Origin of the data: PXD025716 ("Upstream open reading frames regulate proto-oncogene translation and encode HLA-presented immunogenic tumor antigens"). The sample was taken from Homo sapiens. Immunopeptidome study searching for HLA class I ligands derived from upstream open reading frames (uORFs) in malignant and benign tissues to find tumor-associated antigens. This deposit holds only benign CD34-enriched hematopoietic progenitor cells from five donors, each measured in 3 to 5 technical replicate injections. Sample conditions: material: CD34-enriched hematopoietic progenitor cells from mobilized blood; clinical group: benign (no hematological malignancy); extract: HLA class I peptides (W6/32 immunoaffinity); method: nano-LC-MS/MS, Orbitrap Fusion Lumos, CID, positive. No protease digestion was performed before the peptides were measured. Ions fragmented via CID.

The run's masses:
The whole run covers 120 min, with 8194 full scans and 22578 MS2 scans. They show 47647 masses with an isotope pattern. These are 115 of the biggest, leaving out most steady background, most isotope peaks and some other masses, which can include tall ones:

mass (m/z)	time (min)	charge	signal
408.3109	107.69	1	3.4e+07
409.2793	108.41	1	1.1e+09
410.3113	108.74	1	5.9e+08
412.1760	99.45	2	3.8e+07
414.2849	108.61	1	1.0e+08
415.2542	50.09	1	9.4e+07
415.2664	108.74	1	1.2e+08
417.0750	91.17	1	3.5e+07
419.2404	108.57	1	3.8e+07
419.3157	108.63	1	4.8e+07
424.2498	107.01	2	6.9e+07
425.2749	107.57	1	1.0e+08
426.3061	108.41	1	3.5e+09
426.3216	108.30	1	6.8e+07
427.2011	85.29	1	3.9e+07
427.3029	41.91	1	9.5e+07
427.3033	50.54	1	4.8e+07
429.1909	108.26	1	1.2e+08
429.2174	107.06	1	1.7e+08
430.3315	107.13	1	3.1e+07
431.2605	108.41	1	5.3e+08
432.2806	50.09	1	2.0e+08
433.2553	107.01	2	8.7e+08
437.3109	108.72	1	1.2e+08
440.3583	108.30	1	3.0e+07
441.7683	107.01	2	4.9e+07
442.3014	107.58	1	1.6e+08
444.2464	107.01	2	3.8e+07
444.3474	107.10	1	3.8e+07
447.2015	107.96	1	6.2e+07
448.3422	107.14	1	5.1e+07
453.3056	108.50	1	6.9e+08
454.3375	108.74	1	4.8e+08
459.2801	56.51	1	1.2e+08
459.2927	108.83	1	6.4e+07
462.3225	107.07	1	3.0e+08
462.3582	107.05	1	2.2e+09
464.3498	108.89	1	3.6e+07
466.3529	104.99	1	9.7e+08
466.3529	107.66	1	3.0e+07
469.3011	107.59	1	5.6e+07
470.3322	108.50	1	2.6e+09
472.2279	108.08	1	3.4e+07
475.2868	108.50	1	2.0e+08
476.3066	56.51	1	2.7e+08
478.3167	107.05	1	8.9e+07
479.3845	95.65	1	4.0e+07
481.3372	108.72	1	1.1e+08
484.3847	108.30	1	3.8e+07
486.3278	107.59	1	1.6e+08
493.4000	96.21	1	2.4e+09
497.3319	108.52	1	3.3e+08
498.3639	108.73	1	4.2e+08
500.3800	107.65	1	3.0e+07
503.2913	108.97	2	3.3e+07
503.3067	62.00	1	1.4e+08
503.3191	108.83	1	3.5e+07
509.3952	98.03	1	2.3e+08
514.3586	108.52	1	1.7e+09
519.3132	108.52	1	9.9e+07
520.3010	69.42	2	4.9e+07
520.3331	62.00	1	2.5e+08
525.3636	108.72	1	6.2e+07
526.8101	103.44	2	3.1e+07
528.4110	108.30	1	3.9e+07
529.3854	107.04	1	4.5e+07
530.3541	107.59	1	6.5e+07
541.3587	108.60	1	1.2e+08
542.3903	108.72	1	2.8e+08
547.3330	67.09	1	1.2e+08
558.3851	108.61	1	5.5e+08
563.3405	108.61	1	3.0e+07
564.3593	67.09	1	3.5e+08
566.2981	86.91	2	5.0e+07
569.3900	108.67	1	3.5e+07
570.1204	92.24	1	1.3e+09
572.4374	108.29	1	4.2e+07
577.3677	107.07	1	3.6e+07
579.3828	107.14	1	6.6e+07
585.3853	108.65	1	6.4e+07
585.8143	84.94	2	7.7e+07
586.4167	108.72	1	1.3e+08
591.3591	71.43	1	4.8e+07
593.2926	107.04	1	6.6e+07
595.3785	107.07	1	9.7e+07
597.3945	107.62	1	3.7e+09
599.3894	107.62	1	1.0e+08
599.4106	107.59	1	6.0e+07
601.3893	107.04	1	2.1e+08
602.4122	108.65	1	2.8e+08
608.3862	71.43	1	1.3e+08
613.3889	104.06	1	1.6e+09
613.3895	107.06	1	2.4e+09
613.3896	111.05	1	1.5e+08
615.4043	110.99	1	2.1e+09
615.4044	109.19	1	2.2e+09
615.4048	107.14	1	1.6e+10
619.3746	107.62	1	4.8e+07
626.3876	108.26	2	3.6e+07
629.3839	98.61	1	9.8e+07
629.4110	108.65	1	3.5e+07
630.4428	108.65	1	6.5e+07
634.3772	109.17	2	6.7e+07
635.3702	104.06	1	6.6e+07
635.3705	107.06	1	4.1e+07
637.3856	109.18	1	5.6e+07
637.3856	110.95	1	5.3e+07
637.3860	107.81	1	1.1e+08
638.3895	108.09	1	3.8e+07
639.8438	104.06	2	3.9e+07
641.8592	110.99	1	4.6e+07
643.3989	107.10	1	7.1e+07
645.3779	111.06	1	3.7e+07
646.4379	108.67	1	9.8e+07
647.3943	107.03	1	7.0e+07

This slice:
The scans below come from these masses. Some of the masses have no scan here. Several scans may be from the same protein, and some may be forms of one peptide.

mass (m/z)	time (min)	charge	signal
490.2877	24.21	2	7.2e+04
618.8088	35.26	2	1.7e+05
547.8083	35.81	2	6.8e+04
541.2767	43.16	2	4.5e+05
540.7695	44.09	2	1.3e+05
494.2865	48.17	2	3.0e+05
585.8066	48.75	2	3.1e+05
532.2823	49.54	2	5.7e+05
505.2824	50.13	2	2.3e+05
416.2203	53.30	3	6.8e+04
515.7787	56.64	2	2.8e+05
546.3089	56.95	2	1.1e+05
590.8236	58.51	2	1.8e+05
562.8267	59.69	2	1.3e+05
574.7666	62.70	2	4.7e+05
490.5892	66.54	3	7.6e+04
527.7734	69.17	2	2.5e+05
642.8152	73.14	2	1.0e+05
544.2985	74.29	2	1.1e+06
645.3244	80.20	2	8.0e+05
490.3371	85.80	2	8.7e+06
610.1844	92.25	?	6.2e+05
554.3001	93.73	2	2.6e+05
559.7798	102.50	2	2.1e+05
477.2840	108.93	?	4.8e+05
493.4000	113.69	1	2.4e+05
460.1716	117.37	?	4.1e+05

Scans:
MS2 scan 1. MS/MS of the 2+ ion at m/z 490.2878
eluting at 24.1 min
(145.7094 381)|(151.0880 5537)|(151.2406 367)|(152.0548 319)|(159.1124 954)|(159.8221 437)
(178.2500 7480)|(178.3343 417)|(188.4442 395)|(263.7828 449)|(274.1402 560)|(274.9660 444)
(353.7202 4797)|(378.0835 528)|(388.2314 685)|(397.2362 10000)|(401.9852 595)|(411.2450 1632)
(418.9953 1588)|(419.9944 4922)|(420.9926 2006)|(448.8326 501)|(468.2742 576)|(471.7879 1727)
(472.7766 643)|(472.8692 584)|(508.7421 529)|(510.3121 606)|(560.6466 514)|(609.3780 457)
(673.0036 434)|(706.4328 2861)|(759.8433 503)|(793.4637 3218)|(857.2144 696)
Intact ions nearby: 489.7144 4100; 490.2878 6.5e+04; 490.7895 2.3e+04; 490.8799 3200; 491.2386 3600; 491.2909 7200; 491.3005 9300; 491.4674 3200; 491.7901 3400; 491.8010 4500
Sequence: SVSPVVHVR
Estimated confidence: 99%
Not ruled out: none found
Fragment assignments: a2 159.1124, b3 274.1402, y6^2+ 353.7202, y7-18^2+ 388.2314, y7^2+ 397.2362, y3 411.2450, y4 510.3121, y5 609.3780, y6 706.4328, y7 793.4637

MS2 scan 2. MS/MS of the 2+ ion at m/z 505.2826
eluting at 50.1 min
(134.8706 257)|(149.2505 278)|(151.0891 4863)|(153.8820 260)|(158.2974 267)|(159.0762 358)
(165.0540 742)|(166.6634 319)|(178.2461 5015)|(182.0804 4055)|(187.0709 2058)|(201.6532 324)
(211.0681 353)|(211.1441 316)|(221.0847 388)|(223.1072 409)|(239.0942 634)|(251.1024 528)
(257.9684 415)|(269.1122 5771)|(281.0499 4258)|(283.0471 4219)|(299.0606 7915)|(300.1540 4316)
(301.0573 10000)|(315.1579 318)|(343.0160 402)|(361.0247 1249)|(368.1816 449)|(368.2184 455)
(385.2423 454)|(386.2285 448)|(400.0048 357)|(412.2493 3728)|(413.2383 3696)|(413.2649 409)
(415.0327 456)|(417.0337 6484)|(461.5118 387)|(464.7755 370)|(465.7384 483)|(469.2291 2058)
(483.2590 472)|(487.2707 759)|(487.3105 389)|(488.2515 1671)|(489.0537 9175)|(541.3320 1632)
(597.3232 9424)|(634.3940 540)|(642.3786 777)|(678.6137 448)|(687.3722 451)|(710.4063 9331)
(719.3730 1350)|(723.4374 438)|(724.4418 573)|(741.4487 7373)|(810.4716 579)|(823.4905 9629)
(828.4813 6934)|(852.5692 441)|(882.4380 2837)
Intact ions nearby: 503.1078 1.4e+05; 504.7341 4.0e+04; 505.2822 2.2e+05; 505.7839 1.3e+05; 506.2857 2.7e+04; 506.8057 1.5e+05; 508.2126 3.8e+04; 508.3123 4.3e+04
Sequence: GELLKTVSY
Estimated confidence: 99%
Not ruled out: none found
Fragment assignments: a2 159.0762, y1 182.0804, b2 187.0709, y2-18 251.1024, y2 269.1122, b3 300.1540, y3 368.1816, a4 385.2423, y7^2+ 412.2493, b4 413.2383, y4 469.2291, b5 541.3320, y5 597.3232, b6 642.3786, y6 710.4063, b7-18 723.4374, b7 741.4487, b8-18 810.4716, y7 823.4905, b8 828.4813

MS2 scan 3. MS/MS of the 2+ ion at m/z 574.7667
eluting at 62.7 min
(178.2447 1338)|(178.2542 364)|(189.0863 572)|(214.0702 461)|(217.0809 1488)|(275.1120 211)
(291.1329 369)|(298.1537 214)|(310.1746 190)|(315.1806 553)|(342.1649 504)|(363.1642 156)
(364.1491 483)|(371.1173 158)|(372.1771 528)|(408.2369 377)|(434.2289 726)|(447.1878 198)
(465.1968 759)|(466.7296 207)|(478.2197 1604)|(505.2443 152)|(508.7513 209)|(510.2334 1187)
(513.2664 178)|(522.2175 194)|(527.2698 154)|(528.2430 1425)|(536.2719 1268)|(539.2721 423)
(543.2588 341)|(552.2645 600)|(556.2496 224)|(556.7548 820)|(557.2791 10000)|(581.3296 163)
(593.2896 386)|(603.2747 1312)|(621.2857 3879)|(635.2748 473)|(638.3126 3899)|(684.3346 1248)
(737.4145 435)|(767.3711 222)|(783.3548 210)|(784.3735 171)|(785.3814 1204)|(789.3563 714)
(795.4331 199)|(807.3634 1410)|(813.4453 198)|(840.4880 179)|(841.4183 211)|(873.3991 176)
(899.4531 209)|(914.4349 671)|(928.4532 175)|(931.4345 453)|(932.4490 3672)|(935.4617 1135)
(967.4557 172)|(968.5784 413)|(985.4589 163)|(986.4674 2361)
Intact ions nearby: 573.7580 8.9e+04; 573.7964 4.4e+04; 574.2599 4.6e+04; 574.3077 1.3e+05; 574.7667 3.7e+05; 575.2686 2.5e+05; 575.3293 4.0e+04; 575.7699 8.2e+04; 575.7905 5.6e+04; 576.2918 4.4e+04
Sequence: ESFVSAGFASF
Estimated confidence: 90%
Not ruled out: none found
Fragment assignments: a2 189.0863, b2 217.0809, int. SAGF 363.1642, b3 364.1491, y5-18 510.2334, y5 528.2430, a6 593.2896, b6-18 603.2747, b6 621.2857, y8-18 767.3711, y8 785.3814, b8-18 807.3634, y9-18 914.4349, y9 932.4490

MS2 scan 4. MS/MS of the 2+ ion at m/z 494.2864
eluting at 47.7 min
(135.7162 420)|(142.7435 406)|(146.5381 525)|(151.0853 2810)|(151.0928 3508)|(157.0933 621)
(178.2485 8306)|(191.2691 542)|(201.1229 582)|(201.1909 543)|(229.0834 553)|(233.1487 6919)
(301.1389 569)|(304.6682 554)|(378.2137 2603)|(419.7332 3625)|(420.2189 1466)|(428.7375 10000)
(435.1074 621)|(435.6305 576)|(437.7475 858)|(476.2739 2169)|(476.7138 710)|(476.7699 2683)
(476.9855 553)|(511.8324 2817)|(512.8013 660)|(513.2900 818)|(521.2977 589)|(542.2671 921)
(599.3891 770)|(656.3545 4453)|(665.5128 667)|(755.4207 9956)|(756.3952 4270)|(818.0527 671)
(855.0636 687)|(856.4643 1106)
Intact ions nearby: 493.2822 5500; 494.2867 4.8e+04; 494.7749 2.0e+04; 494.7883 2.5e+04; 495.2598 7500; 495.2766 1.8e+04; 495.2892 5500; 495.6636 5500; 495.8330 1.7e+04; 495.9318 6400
Sequence: none found

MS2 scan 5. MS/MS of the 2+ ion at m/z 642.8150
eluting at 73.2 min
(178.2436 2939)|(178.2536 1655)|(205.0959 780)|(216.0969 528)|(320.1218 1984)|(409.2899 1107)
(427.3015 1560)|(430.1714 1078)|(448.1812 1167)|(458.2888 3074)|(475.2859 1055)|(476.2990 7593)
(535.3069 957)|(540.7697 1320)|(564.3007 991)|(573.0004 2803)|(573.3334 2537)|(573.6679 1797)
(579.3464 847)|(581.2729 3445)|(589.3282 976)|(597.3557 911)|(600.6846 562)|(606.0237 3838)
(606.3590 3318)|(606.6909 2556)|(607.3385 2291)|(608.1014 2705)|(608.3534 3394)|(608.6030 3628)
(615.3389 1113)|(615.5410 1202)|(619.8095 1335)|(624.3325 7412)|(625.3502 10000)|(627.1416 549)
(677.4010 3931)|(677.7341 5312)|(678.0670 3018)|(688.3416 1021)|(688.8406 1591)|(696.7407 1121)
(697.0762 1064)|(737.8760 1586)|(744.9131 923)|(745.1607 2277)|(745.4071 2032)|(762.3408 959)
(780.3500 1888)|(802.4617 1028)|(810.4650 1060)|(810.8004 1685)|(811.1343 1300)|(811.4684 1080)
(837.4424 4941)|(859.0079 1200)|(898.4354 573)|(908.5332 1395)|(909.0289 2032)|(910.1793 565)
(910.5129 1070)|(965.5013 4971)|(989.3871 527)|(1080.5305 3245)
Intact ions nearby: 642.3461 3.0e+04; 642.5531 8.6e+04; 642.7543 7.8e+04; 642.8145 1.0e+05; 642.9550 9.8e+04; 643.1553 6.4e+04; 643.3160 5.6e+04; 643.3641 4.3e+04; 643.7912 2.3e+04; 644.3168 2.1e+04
Sequence: SEAVSHLLQDW
Estimated confidence: 90%
Not ruled out: none found
Fragment assignments: y1 205.0959, y2 320.1218, y3-18 430.1714, y3 448.1812, b10^2+ 540.7697, b8 837.4424, y7 898.4354, b9 965.5013, b10 1080.5305

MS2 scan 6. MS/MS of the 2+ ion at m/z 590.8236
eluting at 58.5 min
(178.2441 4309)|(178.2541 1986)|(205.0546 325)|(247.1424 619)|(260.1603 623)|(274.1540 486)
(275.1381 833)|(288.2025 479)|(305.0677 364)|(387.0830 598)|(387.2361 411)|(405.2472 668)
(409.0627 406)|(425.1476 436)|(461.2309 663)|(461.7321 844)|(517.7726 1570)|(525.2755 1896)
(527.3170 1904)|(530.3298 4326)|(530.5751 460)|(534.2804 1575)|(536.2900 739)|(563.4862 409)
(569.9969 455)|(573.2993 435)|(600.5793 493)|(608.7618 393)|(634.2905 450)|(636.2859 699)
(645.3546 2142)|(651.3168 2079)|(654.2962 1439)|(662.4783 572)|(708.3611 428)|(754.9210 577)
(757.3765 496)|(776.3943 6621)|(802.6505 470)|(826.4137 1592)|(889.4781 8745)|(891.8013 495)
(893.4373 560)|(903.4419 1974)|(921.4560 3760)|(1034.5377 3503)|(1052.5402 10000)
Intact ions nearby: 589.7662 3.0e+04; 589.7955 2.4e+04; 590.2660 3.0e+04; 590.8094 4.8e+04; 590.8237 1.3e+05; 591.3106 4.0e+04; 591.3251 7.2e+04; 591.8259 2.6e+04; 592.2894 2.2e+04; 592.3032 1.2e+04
Sequence: KYIMDLERL
Estimated confidence: 99%
Not ruled out: none found
Fragment assignments: b2-18 274.1540, b2-17 275.1381, y2 288.2025, b3-18 387.2361, b3 405.2472, y8-18^2+ 517.7726, b8^2+ 525.2755, y4 530.3298, b4 536.2900, b5-17 634.2905, y5 645.3546, b5 651.3168, y6 776.3943, y7 889.4781, b7 893.4373, y8-18 1034.5377, y8 1052.5402

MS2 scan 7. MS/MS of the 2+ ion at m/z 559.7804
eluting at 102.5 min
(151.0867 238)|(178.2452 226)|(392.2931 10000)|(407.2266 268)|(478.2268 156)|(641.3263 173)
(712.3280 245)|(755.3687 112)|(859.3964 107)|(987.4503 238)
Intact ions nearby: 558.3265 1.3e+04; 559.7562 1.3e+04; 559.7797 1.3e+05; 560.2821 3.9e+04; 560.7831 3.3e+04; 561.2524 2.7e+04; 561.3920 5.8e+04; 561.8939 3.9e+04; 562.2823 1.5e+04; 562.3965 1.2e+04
Sequence: SYLNSFFQL
Estimated confidence: 90%
Not ruled out: none found
Fragment assignments: y3 407.2266, b4 478.2268, y5 641.3263, b6 712.3280, y6 755.3687, b7 859.3964, b8 987.4503

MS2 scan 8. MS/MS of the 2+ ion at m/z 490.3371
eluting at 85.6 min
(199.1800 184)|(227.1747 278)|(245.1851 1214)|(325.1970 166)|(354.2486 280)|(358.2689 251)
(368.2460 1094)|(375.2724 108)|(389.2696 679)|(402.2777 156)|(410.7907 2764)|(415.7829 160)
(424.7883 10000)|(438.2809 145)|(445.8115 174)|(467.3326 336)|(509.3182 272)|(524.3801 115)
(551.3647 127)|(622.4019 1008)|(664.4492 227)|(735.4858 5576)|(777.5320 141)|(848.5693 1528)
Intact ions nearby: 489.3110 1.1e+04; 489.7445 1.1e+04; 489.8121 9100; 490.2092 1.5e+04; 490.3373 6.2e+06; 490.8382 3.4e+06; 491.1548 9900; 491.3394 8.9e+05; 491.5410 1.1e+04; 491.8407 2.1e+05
Sequence: APRALLLLL
Estimated confidence: 75%
Not ruled out: LARPALLLL (20%)
Fragment assignments for the first candidate: y2-18 227.1747, y2 245.1851, b3 325.1970, y3 358.2689, b7^2+ 368.2460, b8-18^2+ 415.7829, b8^2+ 424.7883, int. PRAL 438.2809, b5 509.3182, int. PRALL 551.3647, b6 622.4019, int. PRALLL 664.4492, b7 735.4858, b8 848.5693

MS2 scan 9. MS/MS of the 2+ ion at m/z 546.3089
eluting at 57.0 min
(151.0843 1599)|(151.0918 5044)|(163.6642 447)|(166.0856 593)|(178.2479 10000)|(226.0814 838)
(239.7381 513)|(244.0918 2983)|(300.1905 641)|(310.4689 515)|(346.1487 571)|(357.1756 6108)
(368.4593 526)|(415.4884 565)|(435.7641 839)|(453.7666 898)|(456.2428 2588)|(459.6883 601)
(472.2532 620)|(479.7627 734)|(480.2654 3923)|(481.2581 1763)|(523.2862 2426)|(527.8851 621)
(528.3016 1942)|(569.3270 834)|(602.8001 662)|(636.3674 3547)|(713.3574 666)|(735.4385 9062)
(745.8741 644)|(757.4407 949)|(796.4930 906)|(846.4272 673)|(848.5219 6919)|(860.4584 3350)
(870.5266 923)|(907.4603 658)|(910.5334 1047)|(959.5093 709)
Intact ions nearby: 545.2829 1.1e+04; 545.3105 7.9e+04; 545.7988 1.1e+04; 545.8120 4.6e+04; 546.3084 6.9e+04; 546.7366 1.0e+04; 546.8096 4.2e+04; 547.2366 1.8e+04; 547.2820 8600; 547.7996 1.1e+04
Sequence: NEIVLKVNY
Estimated confidence: 99%
Not ruled out: none found
Fragment assignments: b2-18 226.0814, b2 244.0918, b3 357.1756, b4 456.2428, y4 523.2862, b5 569.3270, y5 636.3674, y6 735.4385, b7 796.4930, y7 848.5219, b8 910.5334

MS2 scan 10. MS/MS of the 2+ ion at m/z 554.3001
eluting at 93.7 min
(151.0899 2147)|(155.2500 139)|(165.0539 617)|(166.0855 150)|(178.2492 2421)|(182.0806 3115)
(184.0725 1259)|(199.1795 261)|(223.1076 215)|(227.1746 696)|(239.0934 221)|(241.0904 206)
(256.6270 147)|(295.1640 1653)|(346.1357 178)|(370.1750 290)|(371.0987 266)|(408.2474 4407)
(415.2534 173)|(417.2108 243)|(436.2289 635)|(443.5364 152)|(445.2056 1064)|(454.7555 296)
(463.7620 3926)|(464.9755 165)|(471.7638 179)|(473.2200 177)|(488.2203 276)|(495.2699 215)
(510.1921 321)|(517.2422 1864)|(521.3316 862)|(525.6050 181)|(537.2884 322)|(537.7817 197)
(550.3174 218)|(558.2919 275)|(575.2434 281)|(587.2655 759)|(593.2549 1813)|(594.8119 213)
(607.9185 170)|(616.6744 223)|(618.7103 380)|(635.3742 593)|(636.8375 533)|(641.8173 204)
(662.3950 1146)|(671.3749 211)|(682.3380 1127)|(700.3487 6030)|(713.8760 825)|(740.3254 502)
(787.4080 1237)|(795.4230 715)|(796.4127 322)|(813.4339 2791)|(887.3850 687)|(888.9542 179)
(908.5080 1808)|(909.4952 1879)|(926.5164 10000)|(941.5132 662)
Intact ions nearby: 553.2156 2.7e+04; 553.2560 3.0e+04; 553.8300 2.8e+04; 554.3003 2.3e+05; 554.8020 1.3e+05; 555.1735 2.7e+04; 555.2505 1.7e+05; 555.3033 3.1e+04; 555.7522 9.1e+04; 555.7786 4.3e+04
Sequence: EETLNILIY
Estimated confidence: 50%
Not ruled out: EETLNILLY (50%)
Fragment assignments for the first candidate: y1 182.0806, int. IL-28 199.1795, int. IL 227.1746, y2 295.1640, y3 408.2474, b4 473.2200, y4 521.3316, b5 587.2655, y5 635.3742, b6-18 682.3380, b6 700.3487, b7-18 795.4230, b7-17 796.4127, b7 813.4339, b8-18 908.5080, b8-17 909.4952, b8 926.5164
Another precursor seems to contribute: TYEAQFFGF/2 at m/z 555.25, with y1 166.0855, y2 223.1076, y3 370.1750, y4 517.2422, b5 593.2549, b6 740.3254, b7 887.3850

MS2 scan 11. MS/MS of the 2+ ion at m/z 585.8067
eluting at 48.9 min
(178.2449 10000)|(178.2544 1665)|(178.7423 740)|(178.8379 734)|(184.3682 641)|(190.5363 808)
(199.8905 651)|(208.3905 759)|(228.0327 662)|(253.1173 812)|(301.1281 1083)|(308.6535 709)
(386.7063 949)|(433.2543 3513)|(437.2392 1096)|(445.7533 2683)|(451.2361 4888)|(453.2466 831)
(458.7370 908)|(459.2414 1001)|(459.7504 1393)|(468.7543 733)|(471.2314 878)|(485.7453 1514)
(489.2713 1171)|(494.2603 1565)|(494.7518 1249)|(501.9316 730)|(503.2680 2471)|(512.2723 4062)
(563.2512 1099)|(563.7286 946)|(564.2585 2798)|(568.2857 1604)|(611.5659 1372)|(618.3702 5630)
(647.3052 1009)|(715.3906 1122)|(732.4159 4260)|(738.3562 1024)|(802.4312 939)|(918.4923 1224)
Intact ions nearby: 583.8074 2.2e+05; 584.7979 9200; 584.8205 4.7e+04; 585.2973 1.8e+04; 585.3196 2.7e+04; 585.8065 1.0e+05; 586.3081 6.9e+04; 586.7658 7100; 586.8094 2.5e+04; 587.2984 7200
Sequence: RYLGKNWSF
Estimated confidence: 99%
Not ruled out: none found
Fragment assignments: y2 253.1173, b3 433.2543, b7-17^2+ 451.2361, b7^2+ 459.7504, b8-18^2+ 494.2603, b8-17^2+ 494.7518, b8^2+ 503.2680, b5 618.3702, b6-17 715.3906, b6 732.4159, y6 738.3562, b7 918.4923

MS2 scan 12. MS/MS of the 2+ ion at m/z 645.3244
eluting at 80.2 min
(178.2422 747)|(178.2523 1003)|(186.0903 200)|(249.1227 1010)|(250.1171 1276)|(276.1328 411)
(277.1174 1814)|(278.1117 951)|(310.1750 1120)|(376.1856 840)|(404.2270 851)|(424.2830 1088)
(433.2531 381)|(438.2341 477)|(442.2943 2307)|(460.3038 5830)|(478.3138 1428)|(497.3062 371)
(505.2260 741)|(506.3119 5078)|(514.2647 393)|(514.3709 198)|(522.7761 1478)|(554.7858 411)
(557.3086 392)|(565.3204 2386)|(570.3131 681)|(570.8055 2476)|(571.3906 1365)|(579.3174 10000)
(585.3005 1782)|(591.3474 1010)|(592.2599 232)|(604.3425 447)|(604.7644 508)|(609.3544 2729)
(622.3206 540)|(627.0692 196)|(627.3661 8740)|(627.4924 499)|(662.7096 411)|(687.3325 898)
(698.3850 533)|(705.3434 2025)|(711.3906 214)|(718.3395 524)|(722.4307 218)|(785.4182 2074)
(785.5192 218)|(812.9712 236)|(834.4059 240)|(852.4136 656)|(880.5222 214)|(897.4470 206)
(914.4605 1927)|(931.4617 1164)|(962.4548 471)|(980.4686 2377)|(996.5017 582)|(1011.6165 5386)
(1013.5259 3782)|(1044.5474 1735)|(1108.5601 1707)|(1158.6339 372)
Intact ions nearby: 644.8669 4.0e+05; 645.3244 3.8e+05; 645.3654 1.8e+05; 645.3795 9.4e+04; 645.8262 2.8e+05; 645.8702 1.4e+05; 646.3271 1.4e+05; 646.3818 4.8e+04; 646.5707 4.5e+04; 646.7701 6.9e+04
Sequence: FEVESLFQKY
Estimated confidence: 99%
Not ruled out: none found
Fragment assignments: a2 249.1227, b2 277.1174, y2 310.1750, b3 376.1856, int. FQK 404.2270, y3 438.2341, b4 505.2260, b9^2+ 554.7858, y4 585.3005, b5 592.2599, b6-18 687.3325, y5 698.3850, b6 705.3434, y6 785.4182, b7-18 834.4059, b7 852.4136, y7 914.4605, b8-18 962.4548, b8 980.4686, y8-17 996.5017, y8 1013.5259, b9 1108.5601
Another precursor seems to contribute: NYPETLGRLLI/2 at m/z 644.87, with b2 278.1117, y4 514.3709, y5 571.3906, b6 718.3395, y7 785.5192, b8 931.4617, y9 1011.6165, b9 1044.5474

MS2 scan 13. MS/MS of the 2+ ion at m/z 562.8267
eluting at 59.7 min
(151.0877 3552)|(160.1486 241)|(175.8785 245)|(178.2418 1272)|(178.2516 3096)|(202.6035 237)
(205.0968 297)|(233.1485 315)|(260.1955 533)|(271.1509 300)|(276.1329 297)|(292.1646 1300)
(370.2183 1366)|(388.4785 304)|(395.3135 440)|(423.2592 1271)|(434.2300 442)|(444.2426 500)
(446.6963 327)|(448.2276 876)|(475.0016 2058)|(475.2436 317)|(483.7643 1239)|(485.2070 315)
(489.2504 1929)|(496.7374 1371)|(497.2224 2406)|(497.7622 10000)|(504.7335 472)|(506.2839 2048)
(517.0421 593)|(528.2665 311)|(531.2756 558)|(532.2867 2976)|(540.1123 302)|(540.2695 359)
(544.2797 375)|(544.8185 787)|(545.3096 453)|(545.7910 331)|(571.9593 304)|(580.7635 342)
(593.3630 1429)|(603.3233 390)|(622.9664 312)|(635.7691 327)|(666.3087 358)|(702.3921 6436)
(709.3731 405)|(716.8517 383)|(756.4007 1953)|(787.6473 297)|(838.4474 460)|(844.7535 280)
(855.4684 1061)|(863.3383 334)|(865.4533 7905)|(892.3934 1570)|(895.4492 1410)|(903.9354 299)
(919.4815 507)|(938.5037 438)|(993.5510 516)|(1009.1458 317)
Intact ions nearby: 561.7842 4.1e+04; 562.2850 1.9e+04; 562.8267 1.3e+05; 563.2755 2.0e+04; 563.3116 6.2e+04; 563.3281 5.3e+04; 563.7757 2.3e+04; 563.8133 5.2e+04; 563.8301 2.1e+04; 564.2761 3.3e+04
Sequence: RFIDAVYKL
Estimated confidence: 99%
Not ruled out: none found
Fragment assignments: y2 260.1955, y3 423.2592, b4 532.2867, y5 593.3630, b5 603.3233, b6 702.3921, b7 865.4533, b8 993.5510
Another precursor seems to contribute: NRVPAGNWVL/2 at m/z 563.31, with b2 271.1509, b3 370.2183, b7 709.3731, y7 756.4007, y8 855.4684, b8 895.4492

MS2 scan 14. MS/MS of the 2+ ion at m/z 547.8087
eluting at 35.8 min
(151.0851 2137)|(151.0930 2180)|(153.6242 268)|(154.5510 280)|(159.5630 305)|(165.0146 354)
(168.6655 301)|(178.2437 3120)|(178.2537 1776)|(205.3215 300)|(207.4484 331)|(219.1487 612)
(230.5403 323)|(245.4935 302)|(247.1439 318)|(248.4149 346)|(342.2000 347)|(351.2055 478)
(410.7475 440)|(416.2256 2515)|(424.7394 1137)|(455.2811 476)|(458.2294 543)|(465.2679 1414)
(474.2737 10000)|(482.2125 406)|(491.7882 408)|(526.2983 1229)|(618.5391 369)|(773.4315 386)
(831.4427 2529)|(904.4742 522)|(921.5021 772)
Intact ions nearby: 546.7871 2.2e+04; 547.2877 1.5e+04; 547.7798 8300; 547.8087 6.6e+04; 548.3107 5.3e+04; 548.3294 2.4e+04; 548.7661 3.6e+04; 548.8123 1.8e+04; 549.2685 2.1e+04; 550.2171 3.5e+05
Sequence: unassigned

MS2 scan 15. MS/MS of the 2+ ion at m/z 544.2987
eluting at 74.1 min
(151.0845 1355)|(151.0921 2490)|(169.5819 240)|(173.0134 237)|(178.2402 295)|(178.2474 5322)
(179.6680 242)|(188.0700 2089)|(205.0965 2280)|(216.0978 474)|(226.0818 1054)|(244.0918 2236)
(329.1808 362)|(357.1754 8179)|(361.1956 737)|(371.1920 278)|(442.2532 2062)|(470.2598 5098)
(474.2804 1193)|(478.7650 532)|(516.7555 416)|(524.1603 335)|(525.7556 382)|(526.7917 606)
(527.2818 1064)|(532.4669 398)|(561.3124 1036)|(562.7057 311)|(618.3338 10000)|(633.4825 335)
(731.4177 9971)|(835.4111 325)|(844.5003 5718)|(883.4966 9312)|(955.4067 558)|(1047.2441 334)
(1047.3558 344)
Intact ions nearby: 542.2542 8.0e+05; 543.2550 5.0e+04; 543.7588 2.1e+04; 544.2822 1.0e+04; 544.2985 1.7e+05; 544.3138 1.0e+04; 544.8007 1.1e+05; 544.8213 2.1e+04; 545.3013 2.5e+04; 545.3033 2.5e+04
Sequence: NEILGSLRW
Estimated confidence: 99%
Not ruled out: none found
Fragment assignments: y1 205.0965, a2 216.0978, b2-18 226.0818, b2 244.0918, a3 329.1808, b3 357.1754, y2 361.1956, b8^2+ 442.2532, b4 470.2598, y3 474.2804, y8-17^2+ 478.7650, b5 527.2818, y4 561.3124, y5 618.3338, y6 731.4177, y7 844.5003, b8 883.4966

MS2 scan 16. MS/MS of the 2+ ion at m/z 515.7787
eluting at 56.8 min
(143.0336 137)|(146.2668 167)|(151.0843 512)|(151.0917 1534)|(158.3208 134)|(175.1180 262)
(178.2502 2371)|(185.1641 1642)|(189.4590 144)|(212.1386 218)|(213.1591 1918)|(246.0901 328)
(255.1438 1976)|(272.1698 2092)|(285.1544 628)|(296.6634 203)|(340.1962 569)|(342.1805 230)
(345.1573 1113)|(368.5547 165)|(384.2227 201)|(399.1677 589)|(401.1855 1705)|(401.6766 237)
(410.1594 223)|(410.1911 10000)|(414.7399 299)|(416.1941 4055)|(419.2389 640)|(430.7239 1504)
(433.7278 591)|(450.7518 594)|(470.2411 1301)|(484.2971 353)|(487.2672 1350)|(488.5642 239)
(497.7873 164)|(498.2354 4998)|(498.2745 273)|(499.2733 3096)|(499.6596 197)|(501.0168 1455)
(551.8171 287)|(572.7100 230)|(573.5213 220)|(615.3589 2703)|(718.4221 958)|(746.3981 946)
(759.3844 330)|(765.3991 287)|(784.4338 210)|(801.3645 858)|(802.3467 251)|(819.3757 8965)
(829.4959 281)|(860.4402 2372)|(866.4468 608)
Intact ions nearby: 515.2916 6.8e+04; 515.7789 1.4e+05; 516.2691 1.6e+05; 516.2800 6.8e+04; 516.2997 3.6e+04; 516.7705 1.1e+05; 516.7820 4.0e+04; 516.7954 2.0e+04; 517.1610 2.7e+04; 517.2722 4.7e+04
Sequence: AVNMVPFPR
Estimated confidence: 99%
Not ruled out: none found
Fragment assignments: y1 175.1180, y2-17 255.1438, y2 272.1698, b3 285.1544, int. PFP 342.1805, int. VNM 345.1573, b4-17 399.1677, b4 416.1941, y3 419.2389, y7^2+ 430.7239, b5-17 498.2354, y5 615.3589, y6 746.3981, b7 759.3844, y7 860.4402

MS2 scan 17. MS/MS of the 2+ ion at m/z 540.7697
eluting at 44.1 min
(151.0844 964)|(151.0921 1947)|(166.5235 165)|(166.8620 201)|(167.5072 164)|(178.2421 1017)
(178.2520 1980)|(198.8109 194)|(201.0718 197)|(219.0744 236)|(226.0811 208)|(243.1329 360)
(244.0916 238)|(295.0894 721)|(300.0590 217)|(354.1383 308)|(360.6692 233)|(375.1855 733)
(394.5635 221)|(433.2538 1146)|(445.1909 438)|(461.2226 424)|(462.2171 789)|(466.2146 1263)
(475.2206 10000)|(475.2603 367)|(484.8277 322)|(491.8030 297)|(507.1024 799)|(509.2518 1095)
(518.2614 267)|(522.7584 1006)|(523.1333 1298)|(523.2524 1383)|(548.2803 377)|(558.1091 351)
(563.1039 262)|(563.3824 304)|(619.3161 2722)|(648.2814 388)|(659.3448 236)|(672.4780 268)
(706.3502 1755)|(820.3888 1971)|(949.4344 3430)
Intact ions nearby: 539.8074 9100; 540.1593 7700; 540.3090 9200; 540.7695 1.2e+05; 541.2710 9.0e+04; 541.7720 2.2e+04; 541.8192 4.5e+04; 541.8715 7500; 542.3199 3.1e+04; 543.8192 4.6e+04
Sequence: RYLDASNEL
Estimated confidence: 99%
Not ruled out: none found
Fragment assignments: int. NE-18 226.0811, y2-18 243.1329, int. NE 244.0916, y3 375.1855, b3 433.2538, y4-17 445.1909, y4 462.2171, b8-18^2+ 466.2146, b8^2+ 475.2206, b4 548.2803, b5 619.3161, y6 648.2814, b6 706.3502, b7 820.3888, b8 949.4344

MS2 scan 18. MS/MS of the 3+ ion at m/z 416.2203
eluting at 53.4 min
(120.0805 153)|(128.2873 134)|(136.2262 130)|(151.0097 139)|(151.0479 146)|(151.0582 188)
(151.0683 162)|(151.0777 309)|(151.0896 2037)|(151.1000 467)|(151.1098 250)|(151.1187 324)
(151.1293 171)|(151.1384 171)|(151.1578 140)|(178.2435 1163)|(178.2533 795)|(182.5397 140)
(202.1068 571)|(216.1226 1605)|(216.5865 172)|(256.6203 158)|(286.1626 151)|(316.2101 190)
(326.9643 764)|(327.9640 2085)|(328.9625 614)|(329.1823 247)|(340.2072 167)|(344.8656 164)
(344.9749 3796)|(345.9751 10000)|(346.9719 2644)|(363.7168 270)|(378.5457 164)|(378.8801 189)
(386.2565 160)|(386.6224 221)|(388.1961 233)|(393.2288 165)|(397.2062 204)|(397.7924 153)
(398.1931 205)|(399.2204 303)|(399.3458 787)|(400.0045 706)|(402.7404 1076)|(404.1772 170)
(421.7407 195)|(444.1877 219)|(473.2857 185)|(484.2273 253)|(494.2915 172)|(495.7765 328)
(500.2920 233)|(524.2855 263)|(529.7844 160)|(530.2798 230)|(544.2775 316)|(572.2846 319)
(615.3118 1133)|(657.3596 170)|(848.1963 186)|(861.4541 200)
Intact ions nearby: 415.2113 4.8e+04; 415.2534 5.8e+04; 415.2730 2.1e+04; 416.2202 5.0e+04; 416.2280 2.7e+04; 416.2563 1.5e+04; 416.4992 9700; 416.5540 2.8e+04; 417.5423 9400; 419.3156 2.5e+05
Sequence: QEFGKLFSKY
Estimated confidence: 90%
Not ruled out: none found
Fragment assignments: imm F 120.0805, y5^2+ 329.1823, y6^2+ 393.2288, y3 397.2062, y7^2+ 421.7407, b4-18 444.1877, b9-18^2+ 524.2855, y4 544.2775, b5-18 572.2846, y5 657.3596

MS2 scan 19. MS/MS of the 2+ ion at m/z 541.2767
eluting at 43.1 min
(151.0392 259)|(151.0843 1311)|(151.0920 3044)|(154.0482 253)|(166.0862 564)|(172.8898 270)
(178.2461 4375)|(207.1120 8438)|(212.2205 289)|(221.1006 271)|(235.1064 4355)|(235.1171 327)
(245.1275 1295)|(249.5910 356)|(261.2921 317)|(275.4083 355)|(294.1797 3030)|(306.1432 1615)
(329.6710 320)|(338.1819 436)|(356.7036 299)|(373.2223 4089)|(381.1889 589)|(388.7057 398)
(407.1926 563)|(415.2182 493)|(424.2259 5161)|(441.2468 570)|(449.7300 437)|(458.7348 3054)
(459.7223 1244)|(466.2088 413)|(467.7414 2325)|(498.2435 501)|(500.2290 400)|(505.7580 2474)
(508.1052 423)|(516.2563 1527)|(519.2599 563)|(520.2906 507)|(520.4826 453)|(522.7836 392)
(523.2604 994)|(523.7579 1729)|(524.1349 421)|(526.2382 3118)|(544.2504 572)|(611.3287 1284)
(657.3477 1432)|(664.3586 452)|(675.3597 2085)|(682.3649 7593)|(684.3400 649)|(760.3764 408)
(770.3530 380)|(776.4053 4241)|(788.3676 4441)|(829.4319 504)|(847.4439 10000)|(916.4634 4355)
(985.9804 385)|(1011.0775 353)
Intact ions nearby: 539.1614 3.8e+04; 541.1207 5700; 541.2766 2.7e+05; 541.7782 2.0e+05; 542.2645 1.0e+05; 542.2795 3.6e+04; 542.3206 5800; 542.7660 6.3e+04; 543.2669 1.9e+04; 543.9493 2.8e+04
Sequence: AYATHPFKF
Estimated confidence: 99%
Not ruled out: none found
Fragment assignments: y1 166.0862, a2 207.1120, b2 235.1064, int. HP 235.1171, int. PF 245.1275, y2 294.1797, b3 306.1432, y5-17^2+ 329.6710, y5^2+ 338.1819, int. PFK 373.2223, y6^2+ 388.7057, b4 407.1926, y7-18^2+ 415.2182, y7^2+ 424.2259, y3 441.2468, b8-18^2+ 449.7300, b8^2+ 458.7348, y8^2+ 505.7580, a5 516.2563, y4-18 520.2906, b5-18 526.2382, b5 544.2504, y5 675.3597, a7 760.3764, b7-18 770.3530, y6 776.4053, b7 788.3676, y7-18 829.4319, y7 847.4439, b8 916.4634

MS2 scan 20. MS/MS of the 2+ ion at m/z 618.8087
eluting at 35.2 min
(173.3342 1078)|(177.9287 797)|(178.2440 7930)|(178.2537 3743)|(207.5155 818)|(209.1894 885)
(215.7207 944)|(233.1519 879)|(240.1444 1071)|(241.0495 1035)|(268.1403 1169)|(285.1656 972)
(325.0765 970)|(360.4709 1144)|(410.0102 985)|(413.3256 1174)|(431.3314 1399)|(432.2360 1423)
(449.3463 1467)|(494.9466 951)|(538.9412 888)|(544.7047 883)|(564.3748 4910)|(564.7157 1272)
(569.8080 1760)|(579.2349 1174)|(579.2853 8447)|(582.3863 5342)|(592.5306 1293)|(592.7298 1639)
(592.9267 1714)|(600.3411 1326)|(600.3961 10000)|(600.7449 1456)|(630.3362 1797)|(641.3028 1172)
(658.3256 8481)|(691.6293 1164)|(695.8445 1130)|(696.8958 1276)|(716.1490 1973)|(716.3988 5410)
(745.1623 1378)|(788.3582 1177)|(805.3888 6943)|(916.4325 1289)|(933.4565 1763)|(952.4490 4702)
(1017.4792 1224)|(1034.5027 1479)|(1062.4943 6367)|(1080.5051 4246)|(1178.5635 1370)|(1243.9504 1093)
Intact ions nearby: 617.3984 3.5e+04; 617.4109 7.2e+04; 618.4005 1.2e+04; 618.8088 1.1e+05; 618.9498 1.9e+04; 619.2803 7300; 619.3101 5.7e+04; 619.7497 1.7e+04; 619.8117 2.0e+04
Sequence: RQFPEFQER
Estimated confidence: 99%
Not ruled out: none found
Fragment assignments: b2-17 268.1403, b2 285.1656, b3 432.2360, y4 579.2853, a5 630.3362, b5-17 641.3028, b5 658.3256, b6 805.3888, b7-17 916.4325, b7 933.4565, y7 952.4490, a8 1034.5027, b8 1062.4943, y8 1080.5051

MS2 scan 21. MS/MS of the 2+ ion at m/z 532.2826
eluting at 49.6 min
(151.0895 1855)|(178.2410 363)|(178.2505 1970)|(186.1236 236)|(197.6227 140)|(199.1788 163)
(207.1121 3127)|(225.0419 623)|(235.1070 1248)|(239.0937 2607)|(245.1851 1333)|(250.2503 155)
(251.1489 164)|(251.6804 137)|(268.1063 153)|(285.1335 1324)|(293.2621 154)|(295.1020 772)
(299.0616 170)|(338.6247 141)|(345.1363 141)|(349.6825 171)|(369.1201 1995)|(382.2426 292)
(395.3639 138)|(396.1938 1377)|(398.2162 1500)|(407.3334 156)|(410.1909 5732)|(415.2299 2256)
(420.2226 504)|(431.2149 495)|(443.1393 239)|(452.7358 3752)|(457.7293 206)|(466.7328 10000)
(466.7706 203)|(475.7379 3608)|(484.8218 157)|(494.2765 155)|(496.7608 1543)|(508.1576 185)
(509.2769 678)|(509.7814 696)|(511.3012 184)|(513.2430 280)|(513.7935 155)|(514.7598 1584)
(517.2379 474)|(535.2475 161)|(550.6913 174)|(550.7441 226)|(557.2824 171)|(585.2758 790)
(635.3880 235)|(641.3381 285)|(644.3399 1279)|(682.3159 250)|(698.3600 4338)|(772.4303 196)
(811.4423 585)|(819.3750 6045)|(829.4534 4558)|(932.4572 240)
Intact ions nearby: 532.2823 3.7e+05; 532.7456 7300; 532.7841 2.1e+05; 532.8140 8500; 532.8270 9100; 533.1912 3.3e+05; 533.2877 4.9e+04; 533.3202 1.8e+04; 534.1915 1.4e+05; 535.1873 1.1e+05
Sequence: AYGKDFHLI
Estimated confidence: 99%
Not ruled out: none found
Fragment assignments: int. GK 186.1236, a2 207.1121, b2 235.1070, y2 245.1851, int. HL 251.1489, int. FH 285.1335, y3 382.2426, int. FHL 398.2162, b7^2+ 410.1909, y7^2+ 415.2299, b4 420.2226, b8-18^2+ 457.7293, b8^2+ 466.7328, y8^2+ 496.7608, y4-18 511.3012, int. DFHL 513.2430, b5-18 517.2379, b5 535.2475, y5 644.3399, b6 682.3159, y6 772.4303, y7-18 811.4423, b7 819.3750, y7 829.4534, b8 932.4572

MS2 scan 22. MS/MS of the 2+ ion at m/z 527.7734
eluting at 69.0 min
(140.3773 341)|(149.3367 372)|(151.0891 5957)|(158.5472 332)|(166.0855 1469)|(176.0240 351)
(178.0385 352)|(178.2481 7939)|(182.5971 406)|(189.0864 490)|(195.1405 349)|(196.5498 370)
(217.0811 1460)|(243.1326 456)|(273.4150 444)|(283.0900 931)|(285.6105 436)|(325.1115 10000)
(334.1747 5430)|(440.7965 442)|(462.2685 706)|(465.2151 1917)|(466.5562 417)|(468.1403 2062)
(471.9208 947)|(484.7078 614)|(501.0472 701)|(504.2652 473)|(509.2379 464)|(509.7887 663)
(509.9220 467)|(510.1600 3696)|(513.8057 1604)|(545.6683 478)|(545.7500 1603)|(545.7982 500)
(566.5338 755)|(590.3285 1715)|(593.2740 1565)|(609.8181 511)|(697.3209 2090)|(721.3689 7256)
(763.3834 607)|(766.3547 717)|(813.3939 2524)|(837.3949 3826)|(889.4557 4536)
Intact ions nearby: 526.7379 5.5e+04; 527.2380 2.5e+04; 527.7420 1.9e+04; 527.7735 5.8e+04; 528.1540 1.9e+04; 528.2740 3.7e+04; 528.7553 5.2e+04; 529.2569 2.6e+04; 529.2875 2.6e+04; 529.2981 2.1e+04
Sequence: KYGIQMPAF
Estimated confidence: 99%
Not ruled out: none found
Fragment assignments: y1 166.0855, y3 334.1747, b4 462.2685, y4 465.2151, b5 590.3285, y5 593.2740, b6 721.3689, y7 763.3834, b8 889.4557

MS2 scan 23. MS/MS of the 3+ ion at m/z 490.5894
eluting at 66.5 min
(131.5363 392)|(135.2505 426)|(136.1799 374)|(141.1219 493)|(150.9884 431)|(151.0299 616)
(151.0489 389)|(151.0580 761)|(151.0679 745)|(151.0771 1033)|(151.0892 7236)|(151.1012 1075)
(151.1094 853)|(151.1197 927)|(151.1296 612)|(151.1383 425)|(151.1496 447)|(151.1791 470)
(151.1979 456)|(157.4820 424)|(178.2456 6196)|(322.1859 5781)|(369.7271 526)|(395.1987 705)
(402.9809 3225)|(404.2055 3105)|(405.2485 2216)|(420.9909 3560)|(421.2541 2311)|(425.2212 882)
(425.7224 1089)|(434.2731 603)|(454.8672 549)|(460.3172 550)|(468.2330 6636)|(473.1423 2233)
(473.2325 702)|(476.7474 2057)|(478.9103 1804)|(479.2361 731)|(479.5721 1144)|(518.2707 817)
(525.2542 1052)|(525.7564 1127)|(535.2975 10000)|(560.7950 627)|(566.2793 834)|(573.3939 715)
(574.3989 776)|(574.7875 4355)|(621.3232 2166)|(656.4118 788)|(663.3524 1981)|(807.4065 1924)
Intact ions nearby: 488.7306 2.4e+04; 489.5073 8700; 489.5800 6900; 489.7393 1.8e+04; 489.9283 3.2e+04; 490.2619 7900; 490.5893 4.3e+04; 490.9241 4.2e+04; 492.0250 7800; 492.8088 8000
Sequence: KYITDWQNVFR
Estimated confidence: 99%
Not ruled out: none found
Fragment assignments: y2 322.1859, b6-18^2+ 395.1987, b6^2+ 404.2055, b3 405.2485, y3 421.2541, y6^2+ 425.2212, b7^2+ 468.2330, y4-17 518.2707, b8^2+ 525.2542, b8^2+ M+1 525.7564, y4 535.2975, b9-17^2+ 566.2793, b9^2+ 574.7875, b5 621.3232, y5 663.3524, b6 807.4065

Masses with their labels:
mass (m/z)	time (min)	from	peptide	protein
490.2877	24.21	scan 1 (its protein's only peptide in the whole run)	SVSPVVHVR	HNRNPLL (rests on one peptide)
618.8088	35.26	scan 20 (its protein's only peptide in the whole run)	RQFPEFQER	NOL4L (rests on one peptide)
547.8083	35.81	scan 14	unlabelled	-
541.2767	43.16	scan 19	AYATHPFKF	NCOA7
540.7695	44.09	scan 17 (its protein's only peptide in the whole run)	RYLDASNEL	NEK4 (rests on one peptide)
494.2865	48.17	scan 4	unlabelled	-
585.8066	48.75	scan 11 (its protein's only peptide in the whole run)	RYLGKNWSF	SPNS3 (rests on one peptide)
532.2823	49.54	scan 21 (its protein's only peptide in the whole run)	AYGKDFHLI	MIER1 (rests on one peptide)
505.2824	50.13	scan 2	GELLKTVSY	JAK3
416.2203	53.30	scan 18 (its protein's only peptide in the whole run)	QEFGKLFSKY	MEMO1 (rests on one peptide)
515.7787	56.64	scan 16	AVNMVPFPR	TUBB (or a close relative)
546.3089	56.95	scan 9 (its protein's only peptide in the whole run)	NEIVLKVNY	MAPKAP1 (rests on one peptide)
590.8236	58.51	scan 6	KYIMDLERL	JAK3
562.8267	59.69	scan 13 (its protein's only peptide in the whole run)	RFIDAVYKL	CEP44 (rests on one peptide)
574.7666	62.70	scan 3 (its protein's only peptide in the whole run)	ESFVSAGFASF	EPHB3 (rests on one peptide)
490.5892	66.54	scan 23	KYITDWQNVFR	PDCD6
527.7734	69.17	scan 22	KYGIQMPAF	IQGAP1
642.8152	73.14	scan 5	SEAVSHLLQDW	MDN1
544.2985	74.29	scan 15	NEILGSLRW	MDN1
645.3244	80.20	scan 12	FEVESLFQKY	MAP3K1
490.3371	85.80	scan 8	APRALLLLL (uncertain)	HLA-C, if the peptide is right
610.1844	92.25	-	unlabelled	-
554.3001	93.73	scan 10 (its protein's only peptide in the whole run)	EETLNILIY (I or L uncertain)	KCTD13 (or a close relative) (rests on one peptide)
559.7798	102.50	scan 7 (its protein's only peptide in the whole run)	SYLNSFFQL	ZCCHC24 (rests on one peptide)
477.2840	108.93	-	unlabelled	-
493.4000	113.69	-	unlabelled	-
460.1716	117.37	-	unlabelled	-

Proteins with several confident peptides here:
- Scans 2 and 6: 2 peptides of Tyrosine-protein kinase JAK3 (JAK3, P52333). These scans cover residues 182-190 and 237-245 of its 1124 residues.
- Scans 5 and 15: 2 peptides of Midasin (MDN1, Q9NU22). These scans cover residues 2715-2723 and 3735-3745 of its 5596 residues.